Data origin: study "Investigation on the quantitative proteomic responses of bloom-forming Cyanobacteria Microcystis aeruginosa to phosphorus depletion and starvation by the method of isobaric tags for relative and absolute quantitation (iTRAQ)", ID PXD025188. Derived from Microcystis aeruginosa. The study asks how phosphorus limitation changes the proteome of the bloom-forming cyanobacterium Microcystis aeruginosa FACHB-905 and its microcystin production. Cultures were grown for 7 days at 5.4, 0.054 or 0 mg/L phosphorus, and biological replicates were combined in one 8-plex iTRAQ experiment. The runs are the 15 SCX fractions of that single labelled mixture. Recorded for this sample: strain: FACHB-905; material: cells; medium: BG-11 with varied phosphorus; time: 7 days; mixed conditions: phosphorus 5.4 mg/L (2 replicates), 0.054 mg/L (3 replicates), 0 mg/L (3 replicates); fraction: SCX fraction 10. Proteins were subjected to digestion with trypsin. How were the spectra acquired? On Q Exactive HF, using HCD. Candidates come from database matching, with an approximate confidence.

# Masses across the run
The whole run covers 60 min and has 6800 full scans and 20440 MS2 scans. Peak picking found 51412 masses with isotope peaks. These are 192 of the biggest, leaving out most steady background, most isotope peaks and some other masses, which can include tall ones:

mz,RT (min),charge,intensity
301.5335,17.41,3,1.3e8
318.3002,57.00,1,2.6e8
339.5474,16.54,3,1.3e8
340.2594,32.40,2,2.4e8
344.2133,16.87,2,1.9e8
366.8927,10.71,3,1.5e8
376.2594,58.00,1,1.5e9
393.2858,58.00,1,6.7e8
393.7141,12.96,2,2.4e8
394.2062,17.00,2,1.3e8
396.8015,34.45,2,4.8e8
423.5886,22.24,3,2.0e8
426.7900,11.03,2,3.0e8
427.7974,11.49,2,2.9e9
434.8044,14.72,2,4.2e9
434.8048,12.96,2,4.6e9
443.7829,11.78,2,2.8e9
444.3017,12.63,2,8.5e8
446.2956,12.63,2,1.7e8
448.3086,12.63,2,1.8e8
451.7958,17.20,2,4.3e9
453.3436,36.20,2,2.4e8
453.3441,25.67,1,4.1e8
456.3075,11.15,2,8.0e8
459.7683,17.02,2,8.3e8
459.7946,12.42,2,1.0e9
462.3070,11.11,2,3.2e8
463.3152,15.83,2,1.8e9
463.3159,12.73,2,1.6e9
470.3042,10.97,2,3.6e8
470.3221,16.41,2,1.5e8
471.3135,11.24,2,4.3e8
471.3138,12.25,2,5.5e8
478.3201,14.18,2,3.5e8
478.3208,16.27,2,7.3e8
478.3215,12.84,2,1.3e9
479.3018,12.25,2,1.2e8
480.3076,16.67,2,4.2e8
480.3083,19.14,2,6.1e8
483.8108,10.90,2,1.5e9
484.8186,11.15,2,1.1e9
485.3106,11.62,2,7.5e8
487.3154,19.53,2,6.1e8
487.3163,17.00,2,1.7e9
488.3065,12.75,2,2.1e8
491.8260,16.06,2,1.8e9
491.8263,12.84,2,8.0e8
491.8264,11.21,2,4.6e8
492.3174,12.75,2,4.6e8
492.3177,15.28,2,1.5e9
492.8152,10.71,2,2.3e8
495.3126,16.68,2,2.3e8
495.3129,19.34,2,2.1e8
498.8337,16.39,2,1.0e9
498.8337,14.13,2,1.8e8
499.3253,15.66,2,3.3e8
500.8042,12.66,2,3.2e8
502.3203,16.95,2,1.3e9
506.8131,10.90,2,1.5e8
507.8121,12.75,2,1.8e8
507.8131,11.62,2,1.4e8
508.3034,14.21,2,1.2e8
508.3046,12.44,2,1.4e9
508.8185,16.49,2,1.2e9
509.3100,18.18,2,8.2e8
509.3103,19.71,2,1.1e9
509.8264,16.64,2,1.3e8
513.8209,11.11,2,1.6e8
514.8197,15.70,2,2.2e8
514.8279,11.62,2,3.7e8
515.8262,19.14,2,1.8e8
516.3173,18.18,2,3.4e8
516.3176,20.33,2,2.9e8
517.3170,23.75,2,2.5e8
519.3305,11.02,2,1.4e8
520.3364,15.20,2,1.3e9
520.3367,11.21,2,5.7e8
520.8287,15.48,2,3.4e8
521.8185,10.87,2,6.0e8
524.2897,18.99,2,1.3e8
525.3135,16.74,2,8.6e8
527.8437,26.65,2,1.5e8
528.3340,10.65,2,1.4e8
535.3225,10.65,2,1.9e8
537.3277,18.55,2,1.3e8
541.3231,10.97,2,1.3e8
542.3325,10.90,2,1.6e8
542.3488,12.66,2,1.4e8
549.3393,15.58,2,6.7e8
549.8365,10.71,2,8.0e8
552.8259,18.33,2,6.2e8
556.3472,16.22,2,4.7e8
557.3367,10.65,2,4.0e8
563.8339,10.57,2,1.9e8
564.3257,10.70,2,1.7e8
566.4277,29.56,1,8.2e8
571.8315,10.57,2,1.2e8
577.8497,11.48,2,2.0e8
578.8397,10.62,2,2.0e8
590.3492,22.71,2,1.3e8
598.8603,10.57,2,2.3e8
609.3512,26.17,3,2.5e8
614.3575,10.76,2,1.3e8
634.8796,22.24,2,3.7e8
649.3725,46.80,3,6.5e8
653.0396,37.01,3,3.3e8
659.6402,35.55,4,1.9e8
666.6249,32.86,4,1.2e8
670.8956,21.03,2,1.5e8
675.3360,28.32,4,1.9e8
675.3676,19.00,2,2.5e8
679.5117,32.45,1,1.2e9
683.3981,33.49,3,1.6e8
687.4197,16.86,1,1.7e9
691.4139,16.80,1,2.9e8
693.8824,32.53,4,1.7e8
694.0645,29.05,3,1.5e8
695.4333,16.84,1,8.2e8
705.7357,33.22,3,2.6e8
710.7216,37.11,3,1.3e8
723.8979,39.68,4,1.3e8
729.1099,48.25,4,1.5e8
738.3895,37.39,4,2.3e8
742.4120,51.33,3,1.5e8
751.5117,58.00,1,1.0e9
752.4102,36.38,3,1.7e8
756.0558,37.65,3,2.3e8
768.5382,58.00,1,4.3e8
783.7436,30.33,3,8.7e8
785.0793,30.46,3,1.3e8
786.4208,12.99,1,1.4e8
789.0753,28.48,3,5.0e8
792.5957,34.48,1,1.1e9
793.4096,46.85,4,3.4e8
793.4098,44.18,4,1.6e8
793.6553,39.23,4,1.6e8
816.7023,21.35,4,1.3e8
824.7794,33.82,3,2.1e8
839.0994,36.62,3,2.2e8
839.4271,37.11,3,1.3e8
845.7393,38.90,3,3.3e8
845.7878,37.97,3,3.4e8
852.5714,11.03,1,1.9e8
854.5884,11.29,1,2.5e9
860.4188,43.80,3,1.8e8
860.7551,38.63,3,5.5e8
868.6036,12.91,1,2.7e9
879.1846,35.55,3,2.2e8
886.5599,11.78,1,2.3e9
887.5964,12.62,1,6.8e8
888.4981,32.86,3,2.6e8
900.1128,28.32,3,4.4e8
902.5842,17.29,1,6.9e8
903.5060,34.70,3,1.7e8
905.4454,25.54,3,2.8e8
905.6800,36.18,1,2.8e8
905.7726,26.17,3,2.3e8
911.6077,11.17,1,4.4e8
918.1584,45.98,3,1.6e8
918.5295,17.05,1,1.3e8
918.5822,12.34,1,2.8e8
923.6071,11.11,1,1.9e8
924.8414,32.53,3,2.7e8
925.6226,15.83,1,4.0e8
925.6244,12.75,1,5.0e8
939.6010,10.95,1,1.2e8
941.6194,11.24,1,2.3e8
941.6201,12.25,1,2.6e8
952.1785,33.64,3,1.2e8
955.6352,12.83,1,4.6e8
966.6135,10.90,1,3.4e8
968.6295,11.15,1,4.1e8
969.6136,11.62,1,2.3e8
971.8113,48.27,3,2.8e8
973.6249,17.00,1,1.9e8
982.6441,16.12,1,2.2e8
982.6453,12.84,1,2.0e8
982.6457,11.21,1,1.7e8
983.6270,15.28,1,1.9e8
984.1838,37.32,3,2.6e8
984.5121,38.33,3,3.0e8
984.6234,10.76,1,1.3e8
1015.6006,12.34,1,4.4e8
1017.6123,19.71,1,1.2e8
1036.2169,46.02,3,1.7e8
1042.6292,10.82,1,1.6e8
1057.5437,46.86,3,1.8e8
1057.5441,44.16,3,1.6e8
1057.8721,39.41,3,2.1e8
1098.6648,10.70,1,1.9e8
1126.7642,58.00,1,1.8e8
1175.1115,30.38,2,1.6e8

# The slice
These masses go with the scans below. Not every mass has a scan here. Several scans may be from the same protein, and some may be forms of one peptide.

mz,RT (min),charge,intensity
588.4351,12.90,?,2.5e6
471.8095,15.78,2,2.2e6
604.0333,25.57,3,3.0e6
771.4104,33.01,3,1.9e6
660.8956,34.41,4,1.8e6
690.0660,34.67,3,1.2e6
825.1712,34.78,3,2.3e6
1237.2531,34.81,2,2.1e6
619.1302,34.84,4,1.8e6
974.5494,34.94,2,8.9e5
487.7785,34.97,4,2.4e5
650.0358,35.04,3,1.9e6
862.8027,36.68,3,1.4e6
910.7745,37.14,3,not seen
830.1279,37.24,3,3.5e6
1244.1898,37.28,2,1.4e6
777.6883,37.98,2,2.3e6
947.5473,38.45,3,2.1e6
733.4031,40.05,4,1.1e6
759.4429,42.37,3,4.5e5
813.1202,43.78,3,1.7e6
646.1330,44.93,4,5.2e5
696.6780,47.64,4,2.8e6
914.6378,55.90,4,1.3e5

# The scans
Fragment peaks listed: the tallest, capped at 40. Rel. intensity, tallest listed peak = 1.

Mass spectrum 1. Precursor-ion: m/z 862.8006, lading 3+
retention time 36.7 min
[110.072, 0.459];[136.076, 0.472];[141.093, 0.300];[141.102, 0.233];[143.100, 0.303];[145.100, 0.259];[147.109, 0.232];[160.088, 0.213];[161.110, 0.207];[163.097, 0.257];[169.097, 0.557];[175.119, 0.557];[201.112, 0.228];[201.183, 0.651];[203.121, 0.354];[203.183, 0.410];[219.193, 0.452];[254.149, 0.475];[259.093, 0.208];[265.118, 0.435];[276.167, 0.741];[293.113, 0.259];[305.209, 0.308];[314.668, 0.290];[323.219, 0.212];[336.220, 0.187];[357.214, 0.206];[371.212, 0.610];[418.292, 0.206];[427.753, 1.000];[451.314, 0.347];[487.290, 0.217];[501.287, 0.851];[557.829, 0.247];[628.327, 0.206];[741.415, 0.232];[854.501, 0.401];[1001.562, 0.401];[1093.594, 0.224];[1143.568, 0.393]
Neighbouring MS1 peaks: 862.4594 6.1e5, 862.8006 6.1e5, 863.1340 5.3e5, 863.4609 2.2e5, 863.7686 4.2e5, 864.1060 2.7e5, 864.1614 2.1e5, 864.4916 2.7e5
Sequences that fit: {"[+304.2054]-HGEILFIAVGTPALPTGESDTR isolated at M+1": "90%"}
Source protein: UDP-glucose 6-dehydrogenase (MAE_18150, B0JWF7)
Ion assignments: H immonium 110.072, internal PA-CO 141.102, internal PA 169.097, y_1 175.119, y_2 276.167, cleaved tag 305.209, b_3++ 314.668, b_4++ 371.212, b_5++ 427.753, b_6++ 501.287, b_7++ 557.829, b_3 628.327, b_4 741.415, b_5 854.501, b_6 1001.562, y_11 1143.568

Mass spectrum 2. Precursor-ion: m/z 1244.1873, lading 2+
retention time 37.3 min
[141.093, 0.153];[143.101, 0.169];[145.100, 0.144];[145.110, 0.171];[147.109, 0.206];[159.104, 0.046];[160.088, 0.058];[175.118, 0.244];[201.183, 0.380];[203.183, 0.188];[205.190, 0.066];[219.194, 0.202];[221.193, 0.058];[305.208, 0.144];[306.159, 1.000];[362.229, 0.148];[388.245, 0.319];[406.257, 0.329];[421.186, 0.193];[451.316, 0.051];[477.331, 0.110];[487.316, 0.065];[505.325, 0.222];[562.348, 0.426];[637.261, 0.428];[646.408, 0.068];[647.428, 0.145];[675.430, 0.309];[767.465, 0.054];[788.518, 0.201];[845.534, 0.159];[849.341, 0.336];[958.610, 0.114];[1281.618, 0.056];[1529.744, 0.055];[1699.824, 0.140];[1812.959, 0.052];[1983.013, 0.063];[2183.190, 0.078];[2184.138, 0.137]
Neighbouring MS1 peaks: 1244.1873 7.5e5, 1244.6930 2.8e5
Sequences that fit: {"[+304.2054]-TVGLLGLTFK[+304.2054]PDTDDMR": "99%"}
Source protein: UDP-glucose 6-dehydrogenase (MAE_18150, B0JWF7)
Ion assignments: y_1 175.118, y_2 306.159, b_1 406.257, y_3 421.186, a_2 477.331, b_2-H2O 487.316, b_2 505.325, b_3 562.348, y_5 637.261, b_4 675.430, b_5 788.518, b_6 845.534, y_7 849.341, b_7 958.610, y_8 1281.618, y_10 1529.744, y_12 1699.824, y_13 1812.959, y_15 1983.013

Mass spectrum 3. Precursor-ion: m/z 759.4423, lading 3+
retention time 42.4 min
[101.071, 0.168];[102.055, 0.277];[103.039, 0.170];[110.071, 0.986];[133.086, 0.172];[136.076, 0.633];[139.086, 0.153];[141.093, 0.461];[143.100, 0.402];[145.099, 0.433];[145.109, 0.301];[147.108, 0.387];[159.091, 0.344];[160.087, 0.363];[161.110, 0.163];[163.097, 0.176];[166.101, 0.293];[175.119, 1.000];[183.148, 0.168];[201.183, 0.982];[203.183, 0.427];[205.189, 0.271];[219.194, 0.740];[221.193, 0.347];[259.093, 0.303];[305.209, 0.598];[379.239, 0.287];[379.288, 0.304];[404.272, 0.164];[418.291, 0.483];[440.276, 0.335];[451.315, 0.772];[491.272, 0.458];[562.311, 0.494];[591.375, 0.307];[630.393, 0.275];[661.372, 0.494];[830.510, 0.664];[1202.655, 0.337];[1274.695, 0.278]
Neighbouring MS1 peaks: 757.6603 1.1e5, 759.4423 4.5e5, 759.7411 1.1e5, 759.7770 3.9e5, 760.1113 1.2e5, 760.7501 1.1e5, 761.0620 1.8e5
Sequences that fit: {"TGK[+304.2054]IDAIAGDSISLAGTILR": "90%"}
Source protein: Extracellular solute-binding protein (MAE_36300, B0JNM2)
Ion assignments: y_1 175.119, cleaved tag 305.209, b_3 591.375, y_6 630.393, y_8 830.510

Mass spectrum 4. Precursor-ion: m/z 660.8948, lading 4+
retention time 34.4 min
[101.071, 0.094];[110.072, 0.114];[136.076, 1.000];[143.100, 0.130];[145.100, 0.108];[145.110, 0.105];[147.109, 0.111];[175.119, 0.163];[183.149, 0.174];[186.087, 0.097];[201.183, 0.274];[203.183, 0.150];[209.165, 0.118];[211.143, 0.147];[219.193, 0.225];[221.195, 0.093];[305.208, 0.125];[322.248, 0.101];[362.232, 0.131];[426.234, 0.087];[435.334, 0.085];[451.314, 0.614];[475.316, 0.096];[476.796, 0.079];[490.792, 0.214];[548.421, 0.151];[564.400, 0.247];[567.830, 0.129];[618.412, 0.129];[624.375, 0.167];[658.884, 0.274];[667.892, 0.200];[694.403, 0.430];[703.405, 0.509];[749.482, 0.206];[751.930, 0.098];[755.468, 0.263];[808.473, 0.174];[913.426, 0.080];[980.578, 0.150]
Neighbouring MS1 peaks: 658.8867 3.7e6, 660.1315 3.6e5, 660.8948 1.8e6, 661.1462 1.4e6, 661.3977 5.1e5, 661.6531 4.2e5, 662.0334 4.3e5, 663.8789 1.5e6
Sequences that fit: {"[+304.2054]-TLVHPQPGLSAPLYLGQIK[+304.2054]": "99%"}
Source protein: Ycf51-like protein (MAE_25780, B0JIA2)
Ion assignments: Q immonium 101.071, H immonium 110.072, Y immonium 136.076, internal PL-CO 183.149, internal GQ 186.087, internal PL 211.143, internal PGLSA 426.234, y_1 451.314, b_6++ 490.792, y_2 564.400, b_8++ 567.830, b_3 618.412, b_9++ 624.375, b_10-H2O++ 658.884, b_10++ 667.892, b_11-H2O++ 694.403, b_11++ 703.405, y_4 749.482, b_12++ 751.930, b_4 755.468, b_13++ 808.473, b_6 980.578

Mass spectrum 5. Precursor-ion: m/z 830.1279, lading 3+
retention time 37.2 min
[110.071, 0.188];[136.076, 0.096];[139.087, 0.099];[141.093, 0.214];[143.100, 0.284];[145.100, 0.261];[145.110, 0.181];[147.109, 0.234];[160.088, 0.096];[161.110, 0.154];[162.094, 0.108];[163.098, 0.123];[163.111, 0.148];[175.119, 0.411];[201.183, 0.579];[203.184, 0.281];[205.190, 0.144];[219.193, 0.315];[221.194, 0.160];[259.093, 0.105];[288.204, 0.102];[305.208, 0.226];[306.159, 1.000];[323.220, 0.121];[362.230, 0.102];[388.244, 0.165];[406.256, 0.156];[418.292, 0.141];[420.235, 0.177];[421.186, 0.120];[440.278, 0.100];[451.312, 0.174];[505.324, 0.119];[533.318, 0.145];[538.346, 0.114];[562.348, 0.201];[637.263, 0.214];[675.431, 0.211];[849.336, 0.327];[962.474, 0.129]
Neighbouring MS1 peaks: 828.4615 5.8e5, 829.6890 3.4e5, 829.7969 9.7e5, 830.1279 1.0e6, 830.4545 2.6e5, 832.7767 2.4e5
Sequences that fit: {"[+304.2054]-TVGLLGLTFK[+304.2054]PDTDDMR isolated at M+1": "99%"}
Source protein: UDP-glucose 6-dehydrogenase (MAE_18150, B0JWF7)
Ion assignments: y_1 175.119, y_2 306.159, b_1 406.256, y_3 421.186, b_2 505.324, b_3 562.348, y_5 637.263, b_4 675.431, y_7 849.336

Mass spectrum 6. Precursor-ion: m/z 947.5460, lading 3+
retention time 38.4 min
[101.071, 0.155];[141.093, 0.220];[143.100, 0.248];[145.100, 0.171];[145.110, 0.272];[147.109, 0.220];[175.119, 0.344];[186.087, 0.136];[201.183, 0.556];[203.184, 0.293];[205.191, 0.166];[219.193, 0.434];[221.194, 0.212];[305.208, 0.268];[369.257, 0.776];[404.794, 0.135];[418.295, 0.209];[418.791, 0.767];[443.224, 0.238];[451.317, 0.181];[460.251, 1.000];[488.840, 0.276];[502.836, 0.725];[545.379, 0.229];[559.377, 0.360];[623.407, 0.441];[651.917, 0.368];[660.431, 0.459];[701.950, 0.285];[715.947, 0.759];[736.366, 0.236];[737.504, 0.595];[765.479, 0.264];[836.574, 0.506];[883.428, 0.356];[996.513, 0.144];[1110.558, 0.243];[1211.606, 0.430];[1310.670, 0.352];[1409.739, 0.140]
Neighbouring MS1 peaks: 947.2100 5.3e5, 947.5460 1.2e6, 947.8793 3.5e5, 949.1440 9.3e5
Sequences that fit: {"[+304.2054]-K[+304.2054]VPALQGQVVTNLFFEPSTR isolated at M+1": "99%"}
Source protein: Aspartate carbamoyltransferase catalytic subunit (pyrB, B0JR45)
Ion assignments: Q immonium 101.071, y_1 175.119, internal QG 186.087, cleaved tag 305.208, b_1++ 369.257, b_2++ 418.791, y_4-NH3 443.224, y_4 460.251, b_4++ 502.836, b_5++ 559.377, b_6++ 623.407, b_7++ 651.917, b_8++ 715.947, y_6 736.366, b_1 737.504, b_9++ 765.479, b_2 836.574, y_7 883.428, y_8 996.513, y_9 1110.558, y_10 1211.606, y_11 1310.670, y_12 1409.739

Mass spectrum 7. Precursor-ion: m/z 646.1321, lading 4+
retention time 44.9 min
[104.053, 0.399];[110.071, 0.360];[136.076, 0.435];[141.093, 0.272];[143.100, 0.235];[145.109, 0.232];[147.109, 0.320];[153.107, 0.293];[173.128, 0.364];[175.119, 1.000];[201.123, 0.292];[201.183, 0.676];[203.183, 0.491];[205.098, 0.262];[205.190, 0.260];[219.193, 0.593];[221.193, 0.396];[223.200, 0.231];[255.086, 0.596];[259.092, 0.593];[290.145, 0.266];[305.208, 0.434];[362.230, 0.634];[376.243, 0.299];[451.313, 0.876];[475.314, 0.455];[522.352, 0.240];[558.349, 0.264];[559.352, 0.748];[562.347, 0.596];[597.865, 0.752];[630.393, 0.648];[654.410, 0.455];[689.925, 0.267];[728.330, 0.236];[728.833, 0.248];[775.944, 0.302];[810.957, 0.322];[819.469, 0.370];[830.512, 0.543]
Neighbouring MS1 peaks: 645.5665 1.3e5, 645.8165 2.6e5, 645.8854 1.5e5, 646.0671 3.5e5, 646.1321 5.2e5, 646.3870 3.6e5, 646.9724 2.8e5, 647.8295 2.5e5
Sequences that fit: {"[+304.2054]-TGK[+304.2054]IDAIAGDSISLAGTILR isolated at M+1": "99%"}
Source protein: Extracellular solute-binding protein (MAE_36300, B0JNM2)
Ion assignments: y_1 175.119, y_5 559.352, b_5++ 562.347, b_6++ 597.865, y_6 630.393, b_7++ 654.410, b_8++ 689.925, b_10++ 775.944, b_11-NH3++ 810.957, b_11++ 819.469, y_8 830.512

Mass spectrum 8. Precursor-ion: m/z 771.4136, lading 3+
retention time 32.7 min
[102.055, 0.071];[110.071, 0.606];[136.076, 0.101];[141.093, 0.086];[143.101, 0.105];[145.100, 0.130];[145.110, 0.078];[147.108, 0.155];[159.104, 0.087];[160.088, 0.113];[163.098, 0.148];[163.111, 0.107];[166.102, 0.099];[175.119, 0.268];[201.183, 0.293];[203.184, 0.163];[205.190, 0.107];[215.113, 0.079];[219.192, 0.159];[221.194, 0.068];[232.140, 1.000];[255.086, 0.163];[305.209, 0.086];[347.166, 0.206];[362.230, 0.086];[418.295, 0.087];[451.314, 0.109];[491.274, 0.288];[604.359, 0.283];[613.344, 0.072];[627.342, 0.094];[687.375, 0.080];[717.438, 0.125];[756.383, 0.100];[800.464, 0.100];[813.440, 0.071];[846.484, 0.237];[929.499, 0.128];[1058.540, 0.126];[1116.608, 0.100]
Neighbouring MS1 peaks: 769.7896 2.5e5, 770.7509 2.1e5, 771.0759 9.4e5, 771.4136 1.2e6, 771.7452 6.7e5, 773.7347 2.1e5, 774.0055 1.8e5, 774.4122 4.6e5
Sequences that fit: {"[+304.2054]-GEIIEVGNHEELLNLN[+0.9840]GR isolated at M+1": "90%"}
Source protein: ABC-transporter ATP-binding protein (MAE_31310, B0JL14)
Ion assignments: E immonium 102.055, H immonium 110.071, y_1 175.119, y_2-NH3 215.113, y_2 232.140, cleaved tag 305.209, y_3 347.166, b_1 362.230, b_2 491.274, b_3 604.359, b_9++ 627.342, y_6 687.375, b_4 717.438, b_11++ 756.383, y_7 800.464, b_5 846.484, y_8 929.499, y_9 1058.540, b_8 1116.608

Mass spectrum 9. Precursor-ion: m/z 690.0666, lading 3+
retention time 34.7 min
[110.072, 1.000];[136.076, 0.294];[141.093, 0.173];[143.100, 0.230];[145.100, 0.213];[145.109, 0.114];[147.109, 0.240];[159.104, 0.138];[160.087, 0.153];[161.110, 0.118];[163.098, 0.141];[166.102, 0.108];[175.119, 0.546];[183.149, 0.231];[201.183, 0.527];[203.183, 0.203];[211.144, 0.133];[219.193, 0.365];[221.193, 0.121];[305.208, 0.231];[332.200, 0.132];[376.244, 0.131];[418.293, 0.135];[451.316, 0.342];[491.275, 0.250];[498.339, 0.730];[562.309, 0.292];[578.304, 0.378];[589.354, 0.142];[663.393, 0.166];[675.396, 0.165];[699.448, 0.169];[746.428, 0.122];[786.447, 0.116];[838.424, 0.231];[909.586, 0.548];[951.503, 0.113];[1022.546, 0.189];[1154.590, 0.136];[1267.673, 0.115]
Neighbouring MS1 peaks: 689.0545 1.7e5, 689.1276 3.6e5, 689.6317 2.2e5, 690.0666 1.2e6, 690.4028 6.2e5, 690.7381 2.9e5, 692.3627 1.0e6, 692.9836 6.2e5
Sequences that fit: {"[+304.2054]-SGEPYIAHPIAVAGLLR": "90%"}
Source protein: Bifunctional (P)ppGpp hydrolase and synthase (A0A1C9J6J9)
Ion assignments: H immonium 110.072, Y immonium 136.076, y_1 175.119, b_3 578.304, y_7 699.448, b_5 838.424, y_9 909.586, b_6 951.503, b_7 1022.546

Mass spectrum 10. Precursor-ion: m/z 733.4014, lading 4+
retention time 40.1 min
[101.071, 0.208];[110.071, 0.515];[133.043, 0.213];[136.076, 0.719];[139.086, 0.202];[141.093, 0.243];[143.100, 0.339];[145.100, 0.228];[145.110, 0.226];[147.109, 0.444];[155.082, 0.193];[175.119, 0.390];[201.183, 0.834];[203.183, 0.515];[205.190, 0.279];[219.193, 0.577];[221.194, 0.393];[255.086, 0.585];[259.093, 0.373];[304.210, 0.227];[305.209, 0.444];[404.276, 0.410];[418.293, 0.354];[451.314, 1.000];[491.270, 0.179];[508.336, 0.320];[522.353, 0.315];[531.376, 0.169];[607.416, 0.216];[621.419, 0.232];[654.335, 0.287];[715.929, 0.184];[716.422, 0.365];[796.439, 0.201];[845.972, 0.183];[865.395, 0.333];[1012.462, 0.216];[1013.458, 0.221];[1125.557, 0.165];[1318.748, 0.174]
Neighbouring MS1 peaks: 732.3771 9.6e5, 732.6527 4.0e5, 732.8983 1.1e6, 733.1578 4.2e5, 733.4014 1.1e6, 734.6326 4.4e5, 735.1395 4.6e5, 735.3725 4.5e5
Sequences that fit: {"[+304.2054]-IIYVTDAGQ[+0.9840]AN[+0.9840]HFAQVFQVAK[+304.2054]": "10%", "[+304.2054]-IIYVTDAGQAN[+0.9840]HFAQ[+0.9840]VFQVAK[+304.2054]": "10%", "[+304.2054]-IIYVTDAGQANHFAQ[+0.9840]VFQVAK[+304.2054] isolated at M+1": "10%", "[+304.2054]-IIYVTDAGQAN[+0.9840]HFAQVFQ[+0.9840]VAK[+304.2054]": "10%"}
Source protein: Arginine--tRNA ligase (argS, B0JLI8), if the peptide is right
Ion assignments, taking the likeliest candidate: Q immonium 101.071, H immonium 110.071, Y immonium 136.076, cleaved tag 305.209, b_1 418.293, y_1 451.314, y_2 522.353, b_2 531.376, y_3 621.419

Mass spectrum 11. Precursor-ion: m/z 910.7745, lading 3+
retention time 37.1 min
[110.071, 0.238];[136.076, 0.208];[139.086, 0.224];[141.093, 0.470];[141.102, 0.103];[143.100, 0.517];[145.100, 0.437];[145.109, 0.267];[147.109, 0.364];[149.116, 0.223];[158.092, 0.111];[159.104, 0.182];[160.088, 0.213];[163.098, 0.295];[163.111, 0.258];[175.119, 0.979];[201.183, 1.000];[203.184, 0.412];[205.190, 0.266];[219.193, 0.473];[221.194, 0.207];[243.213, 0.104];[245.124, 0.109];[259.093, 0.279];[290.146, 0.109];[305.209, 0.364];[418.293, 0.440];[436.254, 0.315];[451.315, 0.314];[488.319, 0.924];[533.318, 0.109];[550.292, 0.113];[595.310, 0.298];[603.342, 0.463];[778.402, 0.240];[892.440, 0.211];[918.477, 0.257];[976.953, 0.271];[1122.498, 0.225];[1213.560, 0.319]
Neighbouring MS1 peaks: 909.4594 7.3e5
Sequences that fit: {"[+304.2054]-MNLDNFQVC[+57.0215]DRDLSDDLLSR": "90%"}
Source protein: Probable ribonuclease D (MAE_26030, B0JIC7)
Ion assignments: y_1-NH3 158.092, y_1 175.119, y_2-NH3 245.124, cleaved tag 305.209, b_1 436.254, y_4 488.319, b_2 550.292, y_10++ 595.310, y_5 603.342, b_4 778.402, b_5 892.440, y_8 918.477, y_16++ 976.953

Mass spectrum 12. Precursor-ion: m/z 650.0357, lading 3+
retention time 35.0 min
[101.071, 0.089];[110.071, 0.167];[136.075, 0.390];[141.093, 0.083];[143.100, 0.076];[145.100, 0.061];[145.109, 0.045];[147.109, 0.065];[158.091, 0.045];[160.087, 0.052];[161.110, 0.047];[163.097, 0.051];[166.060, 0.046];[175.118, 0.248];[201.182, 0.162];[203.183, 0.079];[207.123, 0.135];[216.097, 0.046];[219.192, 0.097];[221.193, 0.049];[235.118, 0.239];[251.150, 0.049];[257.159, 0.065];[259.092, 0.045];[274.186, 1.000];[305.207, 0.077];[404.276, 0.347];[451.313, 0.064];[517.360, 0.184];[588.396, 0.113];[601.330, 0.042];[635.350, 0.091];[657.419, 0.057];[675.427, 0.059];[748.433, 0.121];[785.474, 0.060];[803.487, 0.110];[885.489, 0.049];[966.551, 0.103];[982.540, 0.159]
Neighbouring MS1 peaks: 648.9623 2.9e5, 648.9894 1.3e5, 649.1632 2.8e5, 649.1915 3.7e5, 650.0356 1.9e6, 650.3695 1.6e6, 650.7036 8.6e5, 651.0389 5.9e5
Sequences that fit: {"[+304.2054]-VIASQYPHLFVDVR": "99%"}
Source protein: Acetylornithine aminotransferase (argD, B0JV60)
Ion assignments: Q immonium 101.071, H immonium 110.071, Y immonium 136.075, y_1-NH3 158.091, y_1 175.118, internal PH-CO 207.123, internal SQ 216.097, internal PH 235.118, internal HL 251.150, y_2-NH3 257.159, y_2 274.186, b_1 404.276, b_2 517.360, b_3 588.396, y_5 635.350, b_4-H2O 657.419, b_4 675.427, y_6 748.433, b_5-H2O 785.474, b_5 803.487, y_7 885.489, b_6 966.551, y_8 982.540

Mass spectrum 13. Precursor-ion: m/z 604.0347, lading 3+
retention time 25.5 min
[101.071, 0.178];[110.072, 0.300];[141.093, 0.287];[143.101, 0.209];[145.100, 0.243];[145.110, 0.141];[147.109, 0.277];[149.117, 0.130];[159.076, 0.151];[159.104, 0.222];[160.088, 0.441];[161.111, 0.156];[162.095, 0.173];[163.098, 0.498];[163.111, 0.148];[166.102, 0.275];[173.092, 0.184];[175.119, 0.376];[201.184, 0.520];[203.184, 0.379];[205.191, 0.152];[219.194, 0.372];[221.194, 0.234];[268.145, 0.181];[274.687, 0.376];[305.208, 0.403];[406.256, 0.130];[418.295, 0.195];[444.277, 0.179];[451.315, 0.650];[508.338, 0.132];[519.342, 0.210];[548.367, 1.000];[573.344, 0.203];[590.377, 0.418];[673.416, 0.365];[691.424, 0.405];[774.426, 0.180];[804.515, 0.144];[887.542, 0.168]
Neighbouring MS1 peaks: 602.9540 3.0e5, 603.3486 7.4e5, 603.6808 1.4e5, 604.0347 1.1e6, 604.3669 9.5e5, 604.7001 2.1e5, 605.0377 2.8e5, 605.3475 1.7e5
Sequences that fit: {"[+304.2054]-TLATITATGQPK[+304.2054]": "99%"}
Source protein: Acetylornithine aminotransferase (argD, B0JV60)
Ion assignments: Q immonium 101.071, y_2++ 274.687, cleaved tag 305.208, b_1 406.256, y_1 451.315, b_2 519.342, y_2 548.367, b_3 590.377, b_4-H2O 673.416, b_4 691.424, b_5 804.515, b_6-H2O 887.542

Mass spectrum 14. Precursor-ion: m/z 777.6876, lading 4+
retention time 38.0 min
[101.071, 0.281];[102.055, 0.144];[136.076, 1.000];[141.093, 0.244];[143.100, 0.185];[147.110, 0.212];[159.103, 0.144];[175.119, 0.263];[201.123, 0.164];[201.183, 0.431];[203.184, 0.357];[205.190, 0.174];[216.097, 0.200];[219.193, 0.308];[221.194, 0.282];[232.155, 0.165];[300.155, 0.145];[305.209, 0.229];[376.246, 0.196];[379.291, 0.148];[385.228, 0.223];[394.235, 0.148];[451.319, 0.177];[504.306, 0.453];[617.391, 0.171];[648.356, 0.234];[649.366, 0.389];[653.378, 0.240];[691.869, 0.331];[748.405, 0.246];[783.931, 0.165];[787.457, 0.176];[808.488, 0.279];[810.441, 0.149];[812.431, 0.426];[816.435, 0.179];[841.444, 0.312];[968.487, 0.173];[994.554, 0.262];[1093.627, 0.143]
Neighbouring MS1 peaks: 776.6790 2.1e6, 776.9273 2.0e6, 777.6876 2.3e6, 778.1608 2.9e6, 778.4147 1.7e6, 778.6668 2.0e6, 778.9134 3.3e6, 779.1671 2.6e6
Sequences that fit: {"[+304.2054]-AQITSLEAQIQTLEQQK[+304.2054]GEINR isolated at M+1": "55%"}
Source protein: BRCT domain-containing protein (MAE_39950, B0JQU8), if the peptide is right
Ion assignments: Q immonium 101.071, E immonium 102.055, y_1 175.119, cleaved tag 305.209, b_1 376.246, b_2 504.306, b_3 617.391, b_5-H2O 787.457, y_11++ 810.441

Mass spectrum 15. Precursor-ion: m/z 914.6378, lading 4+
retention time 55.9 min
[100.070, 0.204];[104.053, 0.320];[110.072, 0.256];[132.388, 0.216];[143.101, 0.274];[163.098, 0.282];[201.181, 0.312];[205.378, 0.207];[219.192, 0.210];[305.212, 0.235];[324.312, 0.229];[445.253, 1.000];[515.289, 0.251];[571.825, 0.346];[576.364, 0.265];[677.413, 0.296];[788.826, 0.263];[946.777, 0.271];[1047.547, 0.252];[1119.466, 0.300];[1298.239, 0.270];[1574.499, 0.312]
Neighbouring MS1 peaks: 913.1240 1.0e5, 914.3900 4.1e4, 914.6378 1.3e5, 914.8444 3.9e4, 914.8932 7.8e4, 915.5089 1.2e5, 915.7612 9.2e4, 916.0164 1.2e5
Sequences that fit: unidentified

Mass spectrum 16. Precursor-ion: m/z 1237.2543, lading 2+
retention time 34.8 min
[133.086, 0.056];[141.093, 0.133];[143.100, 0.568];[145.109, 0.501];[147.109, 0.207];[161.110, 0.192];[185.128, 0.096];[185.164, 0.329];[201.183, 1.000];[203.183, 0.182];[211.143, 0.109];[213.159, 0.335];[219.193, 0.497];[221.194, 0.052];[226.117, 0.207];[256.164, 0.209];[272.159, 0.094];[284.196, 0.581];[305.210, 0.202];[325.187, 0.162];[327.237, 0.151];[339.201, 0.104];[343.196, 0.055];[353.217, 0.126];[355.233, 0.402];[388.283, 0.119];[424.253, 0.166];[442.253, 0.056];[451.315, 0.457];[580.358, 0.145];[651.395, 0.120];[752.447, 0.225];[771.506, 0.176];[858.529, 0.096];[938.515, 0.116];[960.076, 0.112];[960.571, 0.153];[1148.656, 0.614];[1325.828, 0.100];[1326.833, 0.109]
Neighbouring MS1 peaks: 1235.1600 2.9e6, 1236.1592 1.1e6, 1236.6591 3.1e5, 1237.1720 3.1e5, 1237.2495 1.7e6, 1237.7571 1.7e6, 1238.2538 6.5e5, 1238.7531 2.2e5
Sequences that fit: {"VIAALSPQLK[+304.2054]PLWTAEK[+304.2054]": "99%"}
Source protein: DUF3887 domain-containing protein (MAE_35080, B0JMP5)
Ion assignments: a_2 185.164, b_2 213.159, internal IAA 256.164, internal ALS 272.159, b_3 284.196, cleaved tag 305.210, a_4 327.237, internal PQL 339.201, internal AALS 343.196, b_4 355.233, y_1 451.315, y_2 580.358, y_3 651.395, y_4 752.447, y_5 938.515, y_11++ 960.076, y_11++ iso1 960.571, y_7 1148.656, b_10 1325.828, b_10 iso1 1326.833

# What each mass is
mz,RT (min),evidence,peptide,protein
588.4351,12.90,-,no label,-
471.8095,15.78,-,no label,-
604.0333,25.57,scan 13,[+304.2054]-TLATITATGQPK[+304.2054],argD
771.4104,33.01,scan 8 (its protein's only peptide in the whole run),[+304.2054]-GEIIEVGNHEELLNLN[+0.9840]GR isolated at M+1,ABC-transporter ATP-binding protein (B0JL14) (rests on one peptide)
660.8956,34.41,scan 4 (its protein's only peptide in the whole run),[+304.2054]-TLVHPQPGLSAPLYLGQIK[+304.2054],Ycf51-like protein (B0JIA2) (rests on one peptide)
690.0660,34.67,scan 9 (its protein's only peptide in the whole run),[+304.2054]-SGEPYIAHPIAVAGLLR,Bifunctional (P)ppGpp hydrolase and synthase (A0A1C9J6J9) (rests on one peptide)
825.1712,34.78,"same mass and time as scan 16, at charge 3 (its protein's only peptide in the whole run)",VIAALSPQLK[+304.2054]PLWTAEK[+304.2054],DUF3887 domain-containing protein (B0JMP5) (rests on one peptide)
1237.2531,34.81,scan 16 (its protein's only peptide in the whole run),VIAALSPQLK[+304.2054]PLWTAEK[+304.2054],DUF3887 domain-containing protein (B0JMP5) (rests on one peptide)
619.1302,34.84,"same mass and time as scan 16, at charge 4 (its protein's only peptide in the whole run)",VIAALSPQLK[+304.2054]PLWTAEK[+304.2054],DUF3887 domain-containing protein (B0JMP5) (rests on one peptide)
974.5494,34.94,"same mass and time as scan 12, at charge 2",[+304.2054]-VIASQYPHLFVDVR,argD
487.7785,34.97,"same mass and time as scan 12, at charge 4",[+304.2054]-VIASQYPHLFVDVR,argD
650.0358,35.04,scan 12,[+304.2054]-VIASQYPHLFVDVR,argD
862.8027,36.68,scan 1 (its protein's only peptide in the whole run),[+304.2054]-HGEILFIAVGTPALPTGESDTR isolated at M+1,UDP-glucose 6-dehydrogenase (B0JWF7) (rests on one peptide)
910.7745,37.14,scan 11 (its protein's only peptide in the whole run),[+304.2054]-MNLDNFQVC[+57.0215]DRDLSDDLLSR,Probable ribonuclease D (B0JIC7) (rests on one peptide)
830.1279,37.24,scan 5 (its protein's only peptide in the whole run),[+304.2054]-TVGLLGLTFK[+304.2054]PDTDDMR isolated at M+1,UDP-glucose 6-dehydrogenase (B0JWF7) (rests on one peptide)
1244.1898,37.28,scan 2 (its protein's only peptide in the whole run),[+304.2054]-TVGLLGLTFK[+304.2054]PDTDDMR,UDP-glucose 6-dehydrogenase (B0JWF7) (rests on one peptide)
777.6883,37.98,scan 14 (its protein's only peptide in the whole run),[+304.2054]-AQITSLEAQIQTLEQQK[+304.2054]GEINR isolated at M+1 (uncertain),"BRCT domain-containing protein (B0JQU8), if the peptide is right (rests on one peptide)"
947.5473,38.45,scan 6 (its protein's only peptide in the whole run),[+304.2054]-K[+304.2054]VPALQGQVVTNLFFEPSTR isolated at M+1,pyrB (rests on one peptide)
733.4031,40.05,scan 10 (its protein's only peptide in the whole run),[+304.2054]-IIYVTDAGQ[+0.9840]AN[+0.9840]HFAQVFQVAK[+304.2054] (only a guess),"argS, if the peptide is right (rests on one peptide)"
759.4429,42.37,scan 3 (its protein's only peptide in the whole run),TGK[+304.2054]IDAIAGDSISLAGTILR,Extracellular solute-binding protein (B0JNM2) (rests on one peptide)
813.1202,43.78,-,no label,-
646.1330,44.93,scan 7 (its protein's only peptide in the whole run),[+304.2054]-TGK[+304.2054]IDAIAGDSISLAGTILR isolated at M+1,Extracellular solute-binding protein (B0JNM2) (rests on one peptide)
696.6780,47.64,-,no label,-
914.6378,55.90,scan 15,no label,-

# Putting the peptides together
- Scans 1, 2 and 5: 2 peptides of UDP-glucose 6-dehydrogenase (MAE_18150, B0JWF7). These scans cover residues 76-97 and 342-358 of its 461 residues.
- Scans 12 and 13: 2 peptides of Acetylornithine aminotransferase (argD, B0JV60). These scans cover residues 162-173 and 346-359 of its 427 residues.